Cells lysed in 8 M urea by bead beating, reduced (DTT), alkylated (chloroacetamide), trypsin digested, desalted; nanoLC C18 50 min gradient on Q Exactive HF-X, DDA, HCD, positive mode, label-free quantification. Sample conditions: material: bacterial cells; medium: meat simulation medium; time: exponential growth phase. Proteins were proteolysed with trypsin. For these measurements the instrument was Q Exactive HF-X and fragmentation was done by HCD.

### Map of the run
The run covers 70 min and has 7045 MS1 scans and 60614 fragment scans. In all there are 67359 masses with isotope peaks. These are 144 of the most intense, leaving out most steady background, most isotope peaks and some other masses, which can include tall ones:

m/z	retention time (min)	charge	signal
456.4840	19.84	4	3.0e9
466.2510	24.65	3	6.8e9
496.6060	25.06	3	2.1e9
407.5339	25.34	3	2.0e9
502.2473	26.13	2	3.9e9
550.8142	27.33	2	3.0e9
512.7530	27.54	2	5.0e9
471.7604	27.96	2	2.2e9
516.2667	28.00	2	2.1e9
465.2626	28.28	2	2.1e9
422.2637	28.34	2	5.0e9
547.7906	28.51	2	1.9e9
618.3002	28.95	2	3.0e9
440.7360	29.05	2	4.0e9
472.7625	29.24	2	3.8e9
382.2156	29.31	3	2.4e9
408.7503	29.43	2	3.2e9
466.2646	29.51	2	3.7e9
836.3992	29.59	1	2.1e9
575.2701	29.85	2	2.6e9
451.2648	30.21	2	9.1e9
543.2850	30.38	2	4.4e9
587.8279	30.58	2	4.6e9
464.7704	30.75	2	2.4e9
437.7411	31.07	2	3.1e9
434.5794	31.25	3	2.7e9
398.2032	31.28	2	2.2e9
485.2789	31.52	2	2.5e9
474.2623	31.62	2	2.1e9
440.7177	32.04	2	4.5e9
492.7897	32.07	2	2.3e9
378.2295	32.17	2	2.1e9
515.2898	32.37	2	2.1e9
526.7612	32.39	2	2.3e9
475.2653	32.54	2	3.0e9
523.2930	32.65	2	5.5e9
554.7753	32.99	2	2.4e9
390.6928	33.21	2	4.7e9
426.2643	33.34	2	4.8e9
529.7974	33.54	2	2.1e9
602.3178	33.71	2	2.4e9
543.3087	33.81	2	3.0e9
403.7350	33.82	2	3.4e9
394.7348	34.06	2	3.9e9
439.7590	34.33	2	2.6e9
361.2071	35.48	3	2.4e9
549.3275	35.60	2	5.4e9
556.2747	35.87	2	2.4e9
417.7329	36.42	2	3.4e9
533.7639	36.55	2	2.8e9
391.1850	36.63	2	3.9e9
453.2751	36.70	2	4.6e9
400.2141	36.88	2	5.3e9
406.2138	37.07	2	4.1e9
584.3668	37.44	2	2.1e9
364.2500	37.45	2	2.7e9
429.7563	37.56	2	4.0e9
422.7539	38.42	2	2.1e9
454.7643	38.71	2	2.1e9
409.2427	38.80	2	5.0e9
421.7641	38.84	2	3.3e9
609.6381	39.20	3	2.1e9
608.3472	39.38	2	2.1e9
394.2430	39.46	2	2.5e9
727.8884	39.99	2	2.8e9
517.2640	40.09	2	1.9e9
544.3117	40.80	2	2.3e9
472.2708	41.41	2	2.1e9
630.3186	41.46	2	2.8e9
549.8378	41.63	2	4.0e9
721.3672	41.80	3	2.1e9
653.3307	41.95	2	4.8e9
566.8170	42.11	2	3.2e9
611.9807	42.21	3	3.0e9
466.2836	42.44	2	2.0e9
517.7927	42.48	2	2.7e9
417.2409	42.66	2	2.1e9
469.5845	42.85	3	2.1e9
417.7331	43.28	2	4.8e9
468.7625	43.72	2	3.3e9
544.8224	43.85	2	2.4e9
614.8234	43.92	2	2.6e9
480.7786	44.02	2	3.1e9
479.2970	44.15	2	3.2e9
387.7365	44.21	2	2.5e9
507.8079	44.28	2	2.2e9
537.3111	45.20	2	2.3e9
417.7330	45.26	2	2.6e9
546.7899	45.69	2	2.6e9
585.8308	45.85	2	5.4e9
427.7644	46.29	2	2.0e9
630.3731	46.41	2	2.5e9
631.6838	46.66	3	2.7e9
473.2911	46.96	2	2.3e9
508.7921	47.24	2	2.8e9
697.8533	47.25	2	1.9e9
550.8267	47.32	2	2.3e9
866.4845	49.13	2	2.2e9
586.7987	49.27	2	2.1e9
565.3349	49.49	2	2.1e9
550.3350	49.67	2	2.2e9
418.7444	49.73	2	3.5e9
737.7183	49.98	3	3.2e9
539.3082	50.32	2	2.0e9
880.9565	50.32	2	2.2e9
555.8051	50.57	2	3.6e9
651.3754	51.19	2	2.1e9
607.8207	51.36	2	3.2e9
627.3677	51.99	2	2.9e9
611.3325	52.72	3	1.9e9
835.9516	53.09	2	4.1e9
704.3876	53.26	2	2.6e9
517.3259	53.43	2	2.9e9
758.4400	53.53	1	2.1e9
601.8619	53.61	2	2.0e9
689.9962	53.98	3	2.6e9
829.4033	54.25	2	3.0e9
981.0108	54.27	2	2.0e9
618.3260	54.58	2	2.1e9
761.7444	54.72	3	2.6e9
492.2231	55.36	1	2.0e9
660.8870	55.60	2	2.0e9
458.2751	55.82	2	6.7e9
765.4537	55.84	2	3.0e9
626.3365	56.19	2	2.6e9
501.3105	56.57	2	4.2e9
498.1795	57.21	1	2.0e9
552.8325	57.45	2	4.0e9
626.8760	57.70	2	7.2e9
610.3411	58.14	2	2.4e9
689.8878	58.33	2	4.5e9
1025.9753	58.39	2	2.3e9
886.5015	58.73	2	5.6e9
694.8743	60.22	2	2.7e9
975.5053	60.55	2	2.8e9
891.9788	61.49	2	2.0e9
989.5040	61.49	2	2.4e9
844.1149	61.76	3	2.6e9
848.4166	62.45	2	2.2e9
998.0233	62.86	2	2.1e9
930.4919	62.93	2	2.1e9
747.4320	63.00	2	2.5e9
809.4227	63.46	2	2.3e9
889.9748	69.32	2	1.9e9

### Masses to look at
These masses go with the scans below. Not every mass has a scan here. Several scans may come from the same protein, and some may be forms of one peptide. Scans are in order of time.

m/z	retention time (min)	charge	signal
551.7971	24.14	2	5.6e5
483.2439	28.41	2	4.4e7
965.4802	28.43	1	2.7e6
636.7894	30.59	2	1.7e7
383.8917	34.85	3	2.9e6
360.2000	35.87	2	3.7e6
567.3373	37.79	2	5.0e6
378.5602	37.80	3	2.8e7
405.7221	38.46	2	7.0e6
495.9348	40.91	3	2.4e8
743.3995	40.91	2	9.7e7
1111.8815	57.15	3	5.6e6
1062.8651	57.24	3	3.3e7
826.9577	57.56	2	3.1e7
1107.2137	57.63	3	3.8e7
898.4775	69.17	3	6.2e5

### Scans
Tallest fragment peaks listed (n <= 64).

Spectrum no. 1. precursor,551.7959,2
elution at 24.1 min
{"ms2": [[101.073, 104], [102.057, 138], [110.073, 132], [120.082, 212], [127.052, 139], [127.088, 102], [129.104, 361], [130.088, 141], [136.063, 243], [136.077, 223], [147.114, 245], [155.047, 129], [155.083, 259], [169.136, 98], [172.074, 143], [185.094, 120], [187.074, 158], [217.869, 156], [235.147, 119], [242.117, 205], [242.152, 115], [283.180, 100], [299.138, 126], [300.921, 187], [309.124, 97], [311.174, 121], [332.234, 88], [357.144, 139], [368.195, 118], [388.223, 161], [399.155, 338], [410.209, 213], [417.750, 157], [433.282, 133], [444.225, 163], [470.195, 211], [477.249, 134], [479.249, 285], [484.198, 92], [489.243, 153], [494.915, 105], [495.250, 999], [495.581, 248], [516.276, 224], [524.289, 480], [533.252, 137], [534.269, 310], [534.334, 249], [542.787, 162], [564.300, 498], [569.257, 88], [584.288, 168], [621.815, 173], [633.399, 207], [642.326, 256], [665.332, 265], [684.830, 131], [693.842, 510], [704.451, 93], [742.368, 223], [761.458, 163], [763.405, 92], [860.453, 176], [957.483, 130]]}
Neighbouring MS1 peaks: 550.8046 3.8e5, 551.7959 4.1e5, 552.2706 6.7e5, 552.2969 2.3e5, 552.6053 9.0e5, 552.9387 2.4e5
Peak labels: y1 +K (147.114), y3 +GK (332.234), y4 +T (433.282), y5 +T (534.334), y6 +V (633.399), y8 +GA (761.458), b4 (399.155), b5 +A (470.195), b6 +V (569.257), y1-H2O (129.104), y1-NH3 (130.088), a2 (185.094), p-H2O²⁺ (542.787), immonium Q (101.073), immonium E (102.057)
Top hit: (pyro)-QTEGAVTTGKK
Estimated confidence: very high, 99%
Alternatives: none found

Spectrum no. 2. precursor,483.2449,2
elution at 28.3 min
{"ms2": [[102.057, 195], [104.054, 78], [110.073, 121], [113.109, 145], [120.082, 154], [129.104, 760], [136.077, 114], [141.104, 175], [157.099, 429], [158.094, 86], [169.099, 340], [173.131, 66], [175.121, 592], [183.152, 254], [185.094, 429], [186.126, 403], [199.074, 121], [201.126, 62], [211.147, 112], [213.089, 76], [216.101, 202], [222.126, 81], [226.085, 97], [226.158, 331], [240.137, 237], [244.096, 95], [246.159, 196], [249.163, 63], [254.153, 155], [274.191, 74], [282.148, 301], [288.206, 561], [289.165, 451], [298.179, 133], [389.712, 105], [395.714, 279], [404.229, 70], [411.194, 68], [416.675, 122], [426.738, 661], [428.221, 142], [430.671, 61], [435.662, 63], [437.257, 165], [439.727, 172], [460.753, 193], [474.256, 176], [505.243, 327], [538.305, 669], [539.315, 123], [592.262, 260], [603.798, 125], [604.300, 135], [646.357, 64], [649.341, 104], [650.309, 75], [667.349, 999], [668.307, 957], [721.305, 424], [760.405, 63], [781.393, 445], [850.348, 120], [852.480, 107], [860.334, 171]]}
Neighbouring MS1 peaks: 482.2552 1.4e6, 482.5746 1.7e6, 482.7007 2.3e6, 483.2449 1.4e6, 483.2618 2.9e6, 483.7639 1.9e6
Peak labels: y1 +R (175.121), y2 +N (289.165), y4 +TD (505.243), y5 +Y (668.307), y6 +I (781.393), y7²⁺ +P (439.727), b2 +SP (185.094), b3 +I (298.179), y1-NH3 (158.094), a2 (157.099), immonium Y (136.077)
Top hit: SPIYTDNR
Estimated confidence: very high, 99%
Alternatives: none found

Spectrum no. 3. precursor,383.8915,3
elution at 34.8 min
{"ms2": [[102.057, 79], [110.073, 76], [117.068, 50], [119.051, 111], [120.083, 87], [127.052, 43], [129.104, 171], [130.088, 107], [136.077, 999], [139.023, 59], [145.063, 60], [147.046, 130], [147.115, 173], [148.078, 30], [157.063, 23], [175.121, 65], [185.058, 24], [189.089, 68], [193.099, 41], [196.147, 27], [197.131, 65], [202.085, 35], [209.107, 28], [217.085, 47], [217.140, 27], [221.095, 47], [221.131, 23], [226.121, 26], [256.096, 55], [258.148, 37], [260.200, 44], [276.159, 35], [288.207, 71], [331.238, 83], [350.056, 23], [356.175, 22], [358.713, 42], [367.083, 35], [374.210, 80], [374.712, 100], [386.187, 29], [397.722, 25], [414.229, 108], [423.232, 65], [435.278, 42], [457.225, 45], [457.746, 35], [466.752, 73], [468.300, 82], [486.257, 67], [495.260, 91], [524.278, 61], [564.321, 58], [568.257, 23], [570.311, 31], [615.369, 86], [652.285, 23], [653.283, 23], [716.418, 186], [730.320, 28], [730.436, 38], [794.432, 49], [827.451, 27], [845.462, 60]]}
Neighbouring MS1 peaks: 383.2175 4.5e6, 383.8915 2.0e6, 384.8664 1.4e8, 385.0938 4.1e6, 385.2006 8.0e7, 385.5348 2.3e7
Peak labels: y1 +R (175.121), y6 (794.432), y6²⁺ (397.722), b4-H2O (435.278), immonium Y (136.077)
Top hit: LNKPM(ox)IYVR
Estimated confidence: moderate, 65%
Alternatives: none found

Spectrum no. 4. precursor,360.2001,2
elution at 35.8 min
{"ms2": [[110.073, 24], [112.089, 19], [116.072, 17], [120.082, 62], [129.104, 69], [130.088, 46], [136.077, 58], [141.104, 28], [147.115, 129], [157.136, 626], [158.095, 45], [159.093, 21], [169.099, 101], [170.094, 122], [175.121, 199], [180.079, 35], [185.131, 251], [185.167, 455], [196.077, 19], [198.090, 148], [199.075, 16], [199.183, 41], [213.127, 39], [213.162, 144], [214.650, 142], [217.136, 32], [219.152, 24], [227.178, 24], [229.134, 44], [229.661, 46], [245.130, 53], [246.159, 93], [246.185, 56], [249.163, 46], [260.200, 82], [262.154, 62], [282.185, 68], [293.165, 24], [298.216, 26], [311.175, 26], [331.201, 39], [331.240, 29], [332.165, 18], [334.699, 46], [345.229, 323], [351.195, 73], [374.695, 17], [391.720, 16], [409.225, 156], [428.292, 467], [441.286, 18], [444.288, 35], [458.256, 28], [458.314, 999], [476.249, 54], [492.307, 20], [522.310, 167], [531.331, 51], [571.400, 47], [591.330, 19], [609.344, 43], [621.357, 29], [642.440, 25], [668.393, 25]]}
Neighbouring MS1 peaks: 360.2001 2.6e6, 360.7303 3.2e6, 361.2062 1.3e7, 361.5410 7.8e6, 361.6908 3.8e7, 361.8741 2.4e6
Peak labels: nothing assigned
Top hit: no peptide assigned

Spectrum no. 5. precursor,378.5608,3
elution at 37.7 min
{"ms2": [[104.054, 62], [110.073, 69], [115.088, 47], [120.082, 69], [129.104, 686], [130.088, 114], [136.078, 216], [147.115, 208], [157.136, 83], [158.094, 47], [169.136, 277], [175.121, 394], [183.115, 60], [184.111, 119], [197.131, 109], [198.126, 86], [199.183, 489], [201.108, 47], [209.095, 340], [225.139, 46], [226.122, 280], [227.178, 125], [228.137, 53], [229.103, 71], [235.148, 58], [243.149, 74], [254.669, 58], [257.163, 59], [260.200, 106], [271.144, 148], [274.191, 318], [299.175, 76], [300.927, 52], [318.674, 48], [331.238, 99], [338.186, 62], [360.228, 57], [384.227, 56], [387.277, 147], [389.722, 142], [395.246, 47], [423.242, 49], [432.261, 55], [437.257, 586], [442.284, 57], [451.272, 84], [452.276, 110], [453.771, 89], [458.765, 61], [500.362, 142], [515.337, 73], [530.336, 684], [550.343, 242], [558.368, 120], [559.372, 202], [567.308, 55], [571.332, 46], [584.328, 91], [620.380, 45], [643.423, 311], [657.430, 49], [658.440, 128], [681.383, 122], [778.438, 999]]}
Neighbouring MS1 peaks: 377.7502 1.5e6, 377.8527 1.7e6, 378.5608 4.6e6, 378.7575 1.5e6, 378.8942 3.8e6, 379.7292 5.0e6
Peak labels: y1 +R (175.121), y2 +V (274.191), y3 +Y (437.257), y4 +I (550.343), y5 +M (681.383), y6 +P (778.438), y6²⁺ (389.722), y7²⁺ +K (453.771), b2 +LN (228.137), b5 +KPM (584.328), y1-NH3 (158.094), y2-NH3 (257.163), b5-NH3 (567.308), immonium M (104.054), immonium Y (136.078)
Top hit: LNKPMIYVR
Estimated confidence: very high, 99%
Alternatives: none found

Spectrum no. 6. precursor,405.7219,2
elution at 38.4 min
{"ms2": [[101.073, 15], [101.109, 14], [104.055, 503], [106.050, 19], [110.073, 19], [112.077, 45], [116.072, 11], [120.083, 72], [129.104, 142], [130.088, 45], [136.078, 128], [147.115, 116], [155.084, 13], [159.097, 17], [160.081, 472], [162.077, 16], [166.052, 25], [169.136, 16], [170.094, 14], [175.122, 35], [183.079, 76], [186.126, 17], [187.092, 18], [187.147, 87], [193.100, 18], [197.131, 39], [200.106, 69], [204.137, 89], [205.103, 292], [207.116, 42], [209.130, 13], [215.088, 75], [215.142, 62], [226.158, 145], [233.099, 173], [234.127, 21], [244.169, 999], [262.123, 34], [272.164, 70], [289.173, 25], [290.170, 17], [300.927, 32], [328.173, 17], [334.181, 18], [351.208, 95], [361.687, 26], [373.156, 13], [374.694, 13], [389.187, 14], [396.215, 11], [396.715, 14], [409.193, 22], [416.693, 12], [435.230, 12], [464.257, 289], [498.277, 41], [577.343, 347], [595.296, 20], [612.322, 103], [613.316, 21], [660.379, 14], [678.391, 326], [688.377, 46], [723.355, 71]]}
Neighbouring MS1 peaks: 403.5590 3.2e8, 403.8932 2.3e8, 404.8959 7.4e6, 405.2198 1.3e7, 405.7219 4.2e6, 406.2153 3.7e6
Peak labels: y1 +K (147.115), y2 +P (244.169), y4 +GY (464.257), y5 +I (577.343), y5²⁺ (289.173), y6 +T (678.391), b2 +MT (233.099), y1-H2O (129.104), y1-NH3 (130.088), y2-H2O (226.158), y6-H2O (660.379), b2-H2O (215.088), b3-H2O (328.173), a2 (205.103), p-H2O²⁺ (396.215), internal-TI-CO (187.147), internal-TI-H2O (197.131), internal-TI (215.142), internal-TIG (272.164), internal-IGY (334.181), internal-TIGY (435.230), immonium K (101.109), immonium M (104.055), immonium Y (136.078), p-H2O²⁺+i (396.715)
Top hit: MTIGYPK isolated at M+1
Estimated confidence: very high, 98%
Alternatives: none found

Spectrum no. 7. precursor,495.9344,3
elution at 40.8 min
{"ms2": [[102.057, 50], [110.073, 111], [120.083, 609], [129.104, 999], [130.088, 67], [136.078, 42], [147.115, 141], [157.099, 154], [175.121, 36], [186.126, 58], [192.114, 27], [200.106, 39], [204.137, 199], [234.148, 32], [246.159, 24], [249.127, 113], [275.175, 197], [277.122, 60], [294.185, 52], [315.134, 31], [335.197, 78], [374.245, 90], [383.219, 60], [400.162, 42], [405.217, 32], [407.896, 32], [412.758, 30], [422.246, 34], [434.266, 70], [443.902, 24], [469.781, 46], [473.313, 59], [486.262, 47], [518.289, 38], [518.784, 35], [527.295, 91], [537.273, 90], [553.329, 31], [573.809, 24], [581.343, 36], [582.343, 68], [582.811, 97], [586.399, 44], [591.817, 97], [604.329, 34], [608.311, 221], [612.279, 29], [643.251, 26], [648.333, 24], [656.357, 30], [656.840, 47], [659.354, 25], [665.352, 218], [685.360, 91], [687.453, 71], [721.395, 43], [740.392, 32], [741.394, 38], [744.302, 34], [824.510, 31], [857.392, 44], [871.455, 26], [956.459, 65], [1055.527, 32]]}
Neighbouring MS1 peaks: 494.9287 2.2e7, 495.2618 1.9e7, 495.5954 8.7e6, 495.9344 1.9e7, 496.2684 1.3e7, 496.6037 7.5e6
Peak labels: y1 +K (147.115), y2 +G (204.137), y3 +A (275.175), y4 +V (374.245), y5 +V (473.313), y6 +I (586.399), y7 +T (687.453), y8 +H (824.510), y8²⁺ (412.758), y9²⁺ +N (469.781), y10²⁺ +D (527.295), y11²⁺ +E (591.817), y12²⁺ +F (665.352), y12³⁺ (443.902), b2 +GV (157.099), y1-NH3 (130.088), y2-H2O (186.126), y10-H2O²⁺ (518.289), y10-NH3²⁺ (518.784), y11-H2O²⁺ (582.811), y12-NH3²⁺ (656.840), a2 (129.104), internal-FE-CO (249.127), internal-FE (277.122), immonium E (102.057), immonium H (110.073), immonium F (120.083)
Top hit: GVFEDNHTIVVAGK
Estimated confidence: very high, 99%
Alternatives: none found

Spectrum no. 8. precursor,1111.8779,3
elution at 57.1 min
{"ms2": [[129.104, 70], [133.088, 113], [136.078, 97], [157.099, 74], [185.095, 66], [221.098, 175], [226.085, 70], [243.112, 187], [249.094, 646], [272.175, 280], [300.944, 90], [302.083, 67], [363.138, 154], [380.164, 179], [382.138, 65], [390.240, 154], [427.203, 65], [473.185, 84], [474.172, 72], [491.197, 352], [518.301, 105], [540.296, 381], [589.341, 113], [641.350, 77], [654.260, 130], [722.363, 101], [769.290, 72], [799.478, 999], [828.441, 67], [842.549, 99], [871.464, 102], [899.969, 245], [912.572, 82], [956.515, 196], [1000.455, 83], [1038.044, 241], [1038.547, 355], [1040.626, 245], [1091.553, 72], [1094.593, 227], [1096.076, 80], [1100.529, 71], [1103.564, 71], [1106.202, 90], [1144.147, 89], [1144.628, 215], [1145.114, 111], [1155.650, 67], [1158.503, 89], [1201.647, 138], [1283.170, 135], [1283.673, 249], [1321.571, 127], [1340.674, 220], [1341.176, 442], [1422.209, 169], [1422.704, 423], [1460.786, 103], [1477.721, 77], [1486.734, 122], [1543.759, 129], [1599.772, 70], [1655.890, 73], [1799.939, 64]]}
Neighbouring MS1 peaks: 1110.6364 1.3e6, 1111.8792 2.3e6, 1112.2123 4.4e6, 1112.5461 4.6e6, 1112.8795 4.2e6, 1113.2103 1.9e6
Peak labels: y4 (390.240), y5 +Q (518.301), y6 +A (589.341), y8 +PL (799.478), y9 +I (912.572), y11 +GA (1040.626), y12 +D (1155.650), y15 +GTF (1460.786), y18²⁺ +SGH (871.464), y19²⁺ +G (899.969), y20²⁺ +L (956.515), y21²⁺ +Y (1038.044), y22²⁺ +L (1094.593), y24²⁺ +DV (1201.647), y25²⁺ +Y (1283.170), y26²⁺ +D (1340.674), y27²⁺ +Y (1422.209), b2 +M(ox)T (249.094), b3 +N (363.138), b4 +Q (491.197), b5 +Y (654.260), b6 +D (769.290), y1-H2O (129.104), y28-NH3²⁺ (1477.721), b2-CH4SO (185.095), b4-H2O (473.185), b4-NH3 (474.172), a2 (221.098), p-NH3³⁺ (1106.202), internal-GV (157.099), internal-NQ (243.112), immonium Y (136.078), y21²⁺+i (1038.547), y25²⁺+i (1283.673), y26²⁺+i (1341.176), y27²⁺+i (1422.704)
Top hit: M(ox)TNQYDYDVLYLGSGHGTFDGAIPLAQSGVK
Estimated confidence: very high, 99%
Alternatives: none found

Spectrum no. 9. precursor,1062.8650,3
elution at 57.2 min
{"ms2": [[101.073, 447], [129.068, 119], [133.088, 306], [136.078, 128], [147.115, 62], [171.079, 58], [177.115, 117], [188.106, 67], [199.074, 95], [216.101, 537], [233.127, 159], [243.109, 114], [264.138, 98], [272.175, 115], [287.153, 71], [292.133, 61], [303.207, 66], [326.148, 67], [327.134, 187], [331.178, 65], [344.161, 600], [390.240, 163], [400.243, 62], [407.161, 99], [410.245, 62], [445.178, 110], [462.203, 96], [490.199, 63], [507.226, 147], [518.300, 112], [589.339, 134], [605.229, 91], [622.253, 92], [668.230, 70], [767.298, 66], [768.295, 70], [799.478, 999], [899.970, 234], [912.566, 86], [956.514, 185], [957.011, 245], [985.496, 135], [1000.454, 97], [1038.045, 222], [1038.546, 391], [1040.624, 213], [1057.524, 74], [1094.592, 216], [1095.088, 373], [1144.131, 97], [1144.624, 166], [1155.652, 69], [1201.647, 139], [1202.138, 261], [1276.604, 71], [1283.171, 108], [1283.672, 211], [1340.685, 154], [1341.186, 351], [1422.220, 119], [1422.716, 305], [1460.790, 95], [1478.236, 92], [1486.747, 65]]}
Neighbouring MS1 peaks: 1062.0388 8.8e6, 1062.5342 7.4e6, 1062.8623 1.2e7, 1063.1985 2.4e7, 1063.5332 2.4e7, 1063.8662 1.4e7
Compared with scan 8, the neutral mass is about 147.04 Da lighter. Shared peaks include scan 8's y19²⁺, y20²⁺, y21²⁺, y22²⁺, y24²⁺, y25²⁺, y26²⁺ and y27²⁺. Moved by the same mass: scan 8's b3 to 216.101 (b2 here), b4 to 344.161 (b3 here), b5 to 507.226 (b4 here), b6 to 622.253 (b5 here).
Peak labels: y1 +K (147.115), y3 +GV (303.207), y4 +S (390.240), y5 +Q (518.300), y6 +A (589.339), y8 +PL (799.478), y8²⁺ (400.243), y9 +I (912.566), y11 +GA (1040.624), y12 +D (1155.652), y15 +GTF (1460.790), y19²⁺ (899.970), y20²⁺ +L (956.514), y21²⁺ +Y (1038.045), y22²⁺ +L (1094.592), y23²⁺ +V (1144.131), y24²⁺ +D (1201.647), y25²⁺ +Y (1283.171), y26²⁺ +D (1340.685), y27²⁺ +Y (1422.220), b2 +TN (216.101), b3 +Q (344.161), b4 +Y (507.226), b5 +D (622.253), b2-NH3 (199.074), b3-H2O (326.148), b3-NH3 (327.134), b4-NH3 (490.199), b5-NH3 (605.229), b6-NH3 (768.295), a2 (188.106), internal-GA (129.068), internal-QY-CO (264.138), internal-QY (292.133), internal-QYD (407.161), internal-PLAQ (410.245), immonium Q (101.073), immonium Y (136.078), y20²⁺+i (957.011), y21²⁺+i (1038.546), y22²⁺+i (1095.088), y23²⁺+i (1144.624), y25²⁺+i (1283.672), y26²⁺+i (1341.186), y27²⁺+i (1422.716)
Top hit: TNQYDYDVLYLGSGHGTFDGAIPLAQSGVK
Estimated confidence: very high, 99%
Alternatives: none found

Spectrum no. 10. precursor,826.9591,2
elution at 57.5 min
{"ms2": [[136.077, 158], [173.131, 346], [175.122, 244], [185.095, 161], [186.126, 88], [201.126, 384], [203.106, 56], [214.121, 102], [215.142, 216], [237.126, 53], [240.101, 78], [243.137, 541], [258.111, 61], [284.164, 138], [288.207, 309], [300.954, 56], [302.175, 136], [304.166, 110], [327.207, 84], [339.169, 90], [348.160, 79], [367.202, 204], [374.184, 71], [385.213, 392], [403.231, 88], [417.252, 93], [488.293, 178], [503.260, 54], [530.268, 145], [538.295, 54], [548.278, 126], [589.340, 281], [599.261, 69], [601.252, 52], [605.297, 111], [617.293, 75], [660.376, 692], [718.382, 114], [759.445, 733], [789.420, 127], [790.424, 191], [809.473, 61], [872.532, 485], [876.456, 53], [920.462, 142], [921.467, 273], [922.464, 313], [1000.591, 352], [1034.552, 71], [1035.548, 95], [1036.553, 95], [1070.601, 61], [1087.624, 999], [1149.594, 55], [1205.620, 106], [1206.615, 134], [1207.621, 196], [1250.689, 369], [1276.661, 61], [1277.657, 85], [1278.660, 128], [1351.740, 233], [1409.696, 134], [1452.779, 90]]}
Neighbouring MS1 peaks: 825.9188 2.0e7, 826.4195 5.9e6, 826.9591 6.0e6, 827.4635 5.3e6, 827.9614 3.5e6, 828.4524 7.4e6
Peak labels: y1 +R (175.122), y2 +E (304.166), y3 +I (417.252), y4 +A (488.293), y5 +T (589.340), y6 +A (660.376), y7 +V (759.445), y8 +L (872.532), y9 +Q (1000.591), y10 +S (1087.624), y11 +Y (1250.689), y12 +T (1351.740), y13 +T (1452.779), b2 +SL (201.126), b3 +T (302.175), y10-NH3 (1070.601), y13-NH3²⁺ (718.382), b3-H2O (284.164), b4-H2O (385.213), b5-H2O (548.278), b8-H2O (876.456), a2 (173.131), internal-TT-H2O (185.095), internal-TT (203.106), internal-LT (215.142), internal-IE (243.137), immonium Y (136.077)
Top hit: SLTTYSQLVATAIER
Estimated confidence: very high, 99%
Alternatives: none found

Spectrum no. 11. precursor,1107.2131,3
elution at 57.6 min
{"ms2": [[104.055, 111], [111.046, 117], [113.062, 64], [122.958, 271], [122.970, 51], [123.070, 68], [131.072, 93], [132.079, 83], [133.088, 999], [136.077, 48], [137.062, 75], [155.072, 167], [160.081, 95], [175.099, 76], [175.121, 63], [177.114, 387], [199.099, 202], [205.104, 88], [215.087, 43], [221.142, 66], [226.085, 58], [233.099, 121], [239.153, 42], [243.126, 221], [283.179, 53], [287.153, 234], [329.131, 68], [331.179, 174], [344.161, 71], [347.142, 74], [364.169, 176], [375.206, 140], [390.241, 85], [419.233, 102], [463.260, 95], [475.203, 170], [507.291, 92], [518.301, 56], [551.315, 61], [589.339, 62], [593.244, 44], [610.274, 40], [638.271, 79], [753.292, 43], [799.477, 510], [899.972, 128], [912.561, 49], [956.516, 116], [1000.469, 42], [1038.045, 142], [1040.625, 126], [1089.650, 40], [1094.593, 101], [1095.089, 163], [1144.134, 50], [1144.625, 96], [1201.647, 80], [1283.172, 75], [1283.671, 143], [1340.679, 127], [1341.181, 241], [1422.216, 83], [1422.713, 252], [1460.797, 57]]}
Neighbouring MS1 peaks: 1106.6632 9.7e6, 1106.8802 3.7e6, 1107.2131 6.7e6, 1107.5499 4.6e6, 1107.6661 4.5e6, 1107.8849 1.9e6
Peak labels: y4 (390.241), y5 +Q (518.301), y6 +A (589.339), y8 +PL (799.477), y9 +I (912.561), y11 +GA (1040.625), y15 (1460.797), y19²⁺ (899.972), y20²⁺ +L (956.516), y21²⁺ +Y (1038.045), y22²⁺ +L (1094.593), y23²⁺ +V (1144.134), y24²⁺ +D (1201.647), y25²⁺ +Y (1283.172), y26²⁺ +D (1340.679), y27²⁺ +Y (1422.216), b2 +MT (233.099), b3 +N (347.142), b4 +Q (475.203), b5 +Y (638.271), b6 +D (753.292), b2-H2O (215.087), b3-H2O (329.131), a2 (205.104), a5 (610.274), internal-TNQ (344.161), immonium M (104.055), immonium Y (136.077), y22²⁺+i (1095.089), y25²⁺+i (1283.671), y26²⁺+i (1341.181), y27²⁺+i (1422.713)
Top hit: MTNQYDYDVLYLGSGHGTFDGAIPLAQSGVK isolated at M+2
Estimated confidence: very high, 99%
Alternatives: none found

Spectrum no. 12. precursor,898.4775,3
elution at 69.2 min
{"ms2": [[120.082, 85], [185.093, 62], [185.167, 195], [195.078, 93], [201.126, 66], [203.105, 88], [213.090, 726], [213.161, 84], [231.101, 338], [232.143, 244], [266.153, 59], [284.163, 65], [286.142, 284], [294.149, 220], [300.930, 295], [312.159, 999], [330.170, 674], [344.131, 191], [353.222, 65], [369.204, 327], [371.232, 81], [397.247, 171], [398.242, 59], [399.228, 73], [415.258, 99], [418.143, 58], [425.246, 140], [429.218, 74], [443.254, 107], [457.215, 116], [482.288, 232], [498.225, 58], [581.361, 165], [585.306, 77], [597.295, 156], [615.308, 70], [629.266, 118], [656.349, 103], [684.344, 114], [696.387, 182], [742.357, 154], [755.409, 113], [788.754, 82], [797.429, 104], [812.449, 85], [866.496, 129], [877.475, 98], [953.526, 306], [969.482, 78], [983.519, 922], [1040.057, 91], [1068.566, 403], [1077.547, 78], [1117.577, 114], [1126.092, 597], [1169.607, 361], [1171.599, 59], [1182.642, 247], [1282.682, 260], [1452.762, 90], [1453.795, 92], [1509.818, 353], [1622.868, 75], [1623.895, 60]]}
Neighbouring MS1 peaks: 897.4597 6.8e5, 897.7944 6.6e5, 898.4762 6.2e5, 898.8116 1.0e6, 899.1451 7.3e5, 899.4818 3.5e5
Peak labels: y2 +GR (232.143), y3 +H (369.204), y4 +I (482.288), y5 +V (581.361), y6 +D (696.387), y8 +GI (866.496), y9 +S (953.526), y11 +TD (1169.607), y11²⁺ (585.306), y12 +L (1282.682), y15 +GGL (1509.818), y15²⁺ (755.409), y17²⁺ +MI (877.475), y19²⁺ +PD (983.519), y20²⁺ +L (1040.057), y21²⁺ +G (1068.566), y22²⁺ +N(deam) (1126.092), y23²⁺ +I (1182.642), y23³⁺ (788.754), b2 +ET (231.101), b3 +V (330.170), b4 +I (443.254), b6 +N(deam)G (615.308), y22-NH3²⁺ (1117.577), b2-H2O (213.090), b3-H2O (312.159), b4-H2O (425.246), b6-H2O (597.295), a2 (203.105), a4 (415.258), internal-VI-CO (185.167), internal-TV (201.126), internal-VI (213.161), internal-IN(deam)G (286.142), internal-PDM (344.131), internal-IN(deam)GL (399.228), internal-LPDM (457.215)
Top hit: ETVIN(deam)GLPDMIGGLLTDSGIDVIHGR
Estimated confidence: high, 90%
Alternatives: none found

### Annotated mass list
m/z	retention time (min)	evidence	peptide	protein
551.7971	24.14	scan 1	(pyro)-QTEGAVTTGKK	pyrE
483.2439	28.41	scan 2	SPIYTDNR	pyrE
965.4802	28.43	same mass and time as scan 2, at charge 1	SPIYTDNR	pyrE
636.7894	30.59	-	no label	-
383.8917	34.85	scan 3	LNKPM(ox)IYVR (uncertain)	pyrE, if the peptide is right
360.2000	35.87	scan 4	no label	-
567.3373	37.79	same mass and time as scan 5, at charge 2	LNKPMIYVR	pyrE
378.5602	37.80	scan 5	LNKPMIYVR	pyrE
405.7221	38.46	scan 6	MTIGYPK isolated at M+1	pyrE
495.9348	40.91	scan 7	GVFEDNHTIVVAGK	Similar to glutathione reductase (A0ABM9V4M6)
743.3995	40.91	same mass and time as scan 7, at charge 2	GVFEDNHTIVVAGK	Similar to glutathione reductase (A0ABM9V4M6)
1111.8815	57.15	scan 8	M(ox)TNQYDYDVLYLGSGHGTFDGAIPLAQSGVK	Similar to glutathione reductase (A0ABM9V4M6)
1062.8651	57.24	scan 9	TNQYDYDVLYLGSGHGTFDGAIPLAQSGVK	Similar to glutathione reductase (A0ABM9V4M6)
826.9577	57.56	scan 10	SLTTYSQLVATAIER	pyrE
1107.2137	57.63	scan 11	MTNQYDYDVLYLGSGHGTFDGAIPLAQSGVK isolated at M+2	Similar to glutathione reductase (A0ABM9V4M6)
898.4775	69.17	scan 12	ETVIN(deam)GLPDMIGGLLTDSGIDVIHGR	Similar to glutathione reductase (A0ABM9V4M6)

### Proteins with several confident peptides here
- Scans 1, 2, 5, 6 and 10: 5 peptides of Orotate phosphoribosyltransferase (pyrE, A0A9Q3SYP2). These scans cover residues 34-48, 89-97, 108-118 and 173-187 of its 210 residues. Scan 3 may belong here too.
- Scans 7, 8, 9, 11 and 12: 4 peptides of Similar to glutathione reductase (C122C_1050, A0ABM9V4M6). These scans cover residues 1-31 and 88-127 of its 443 residues.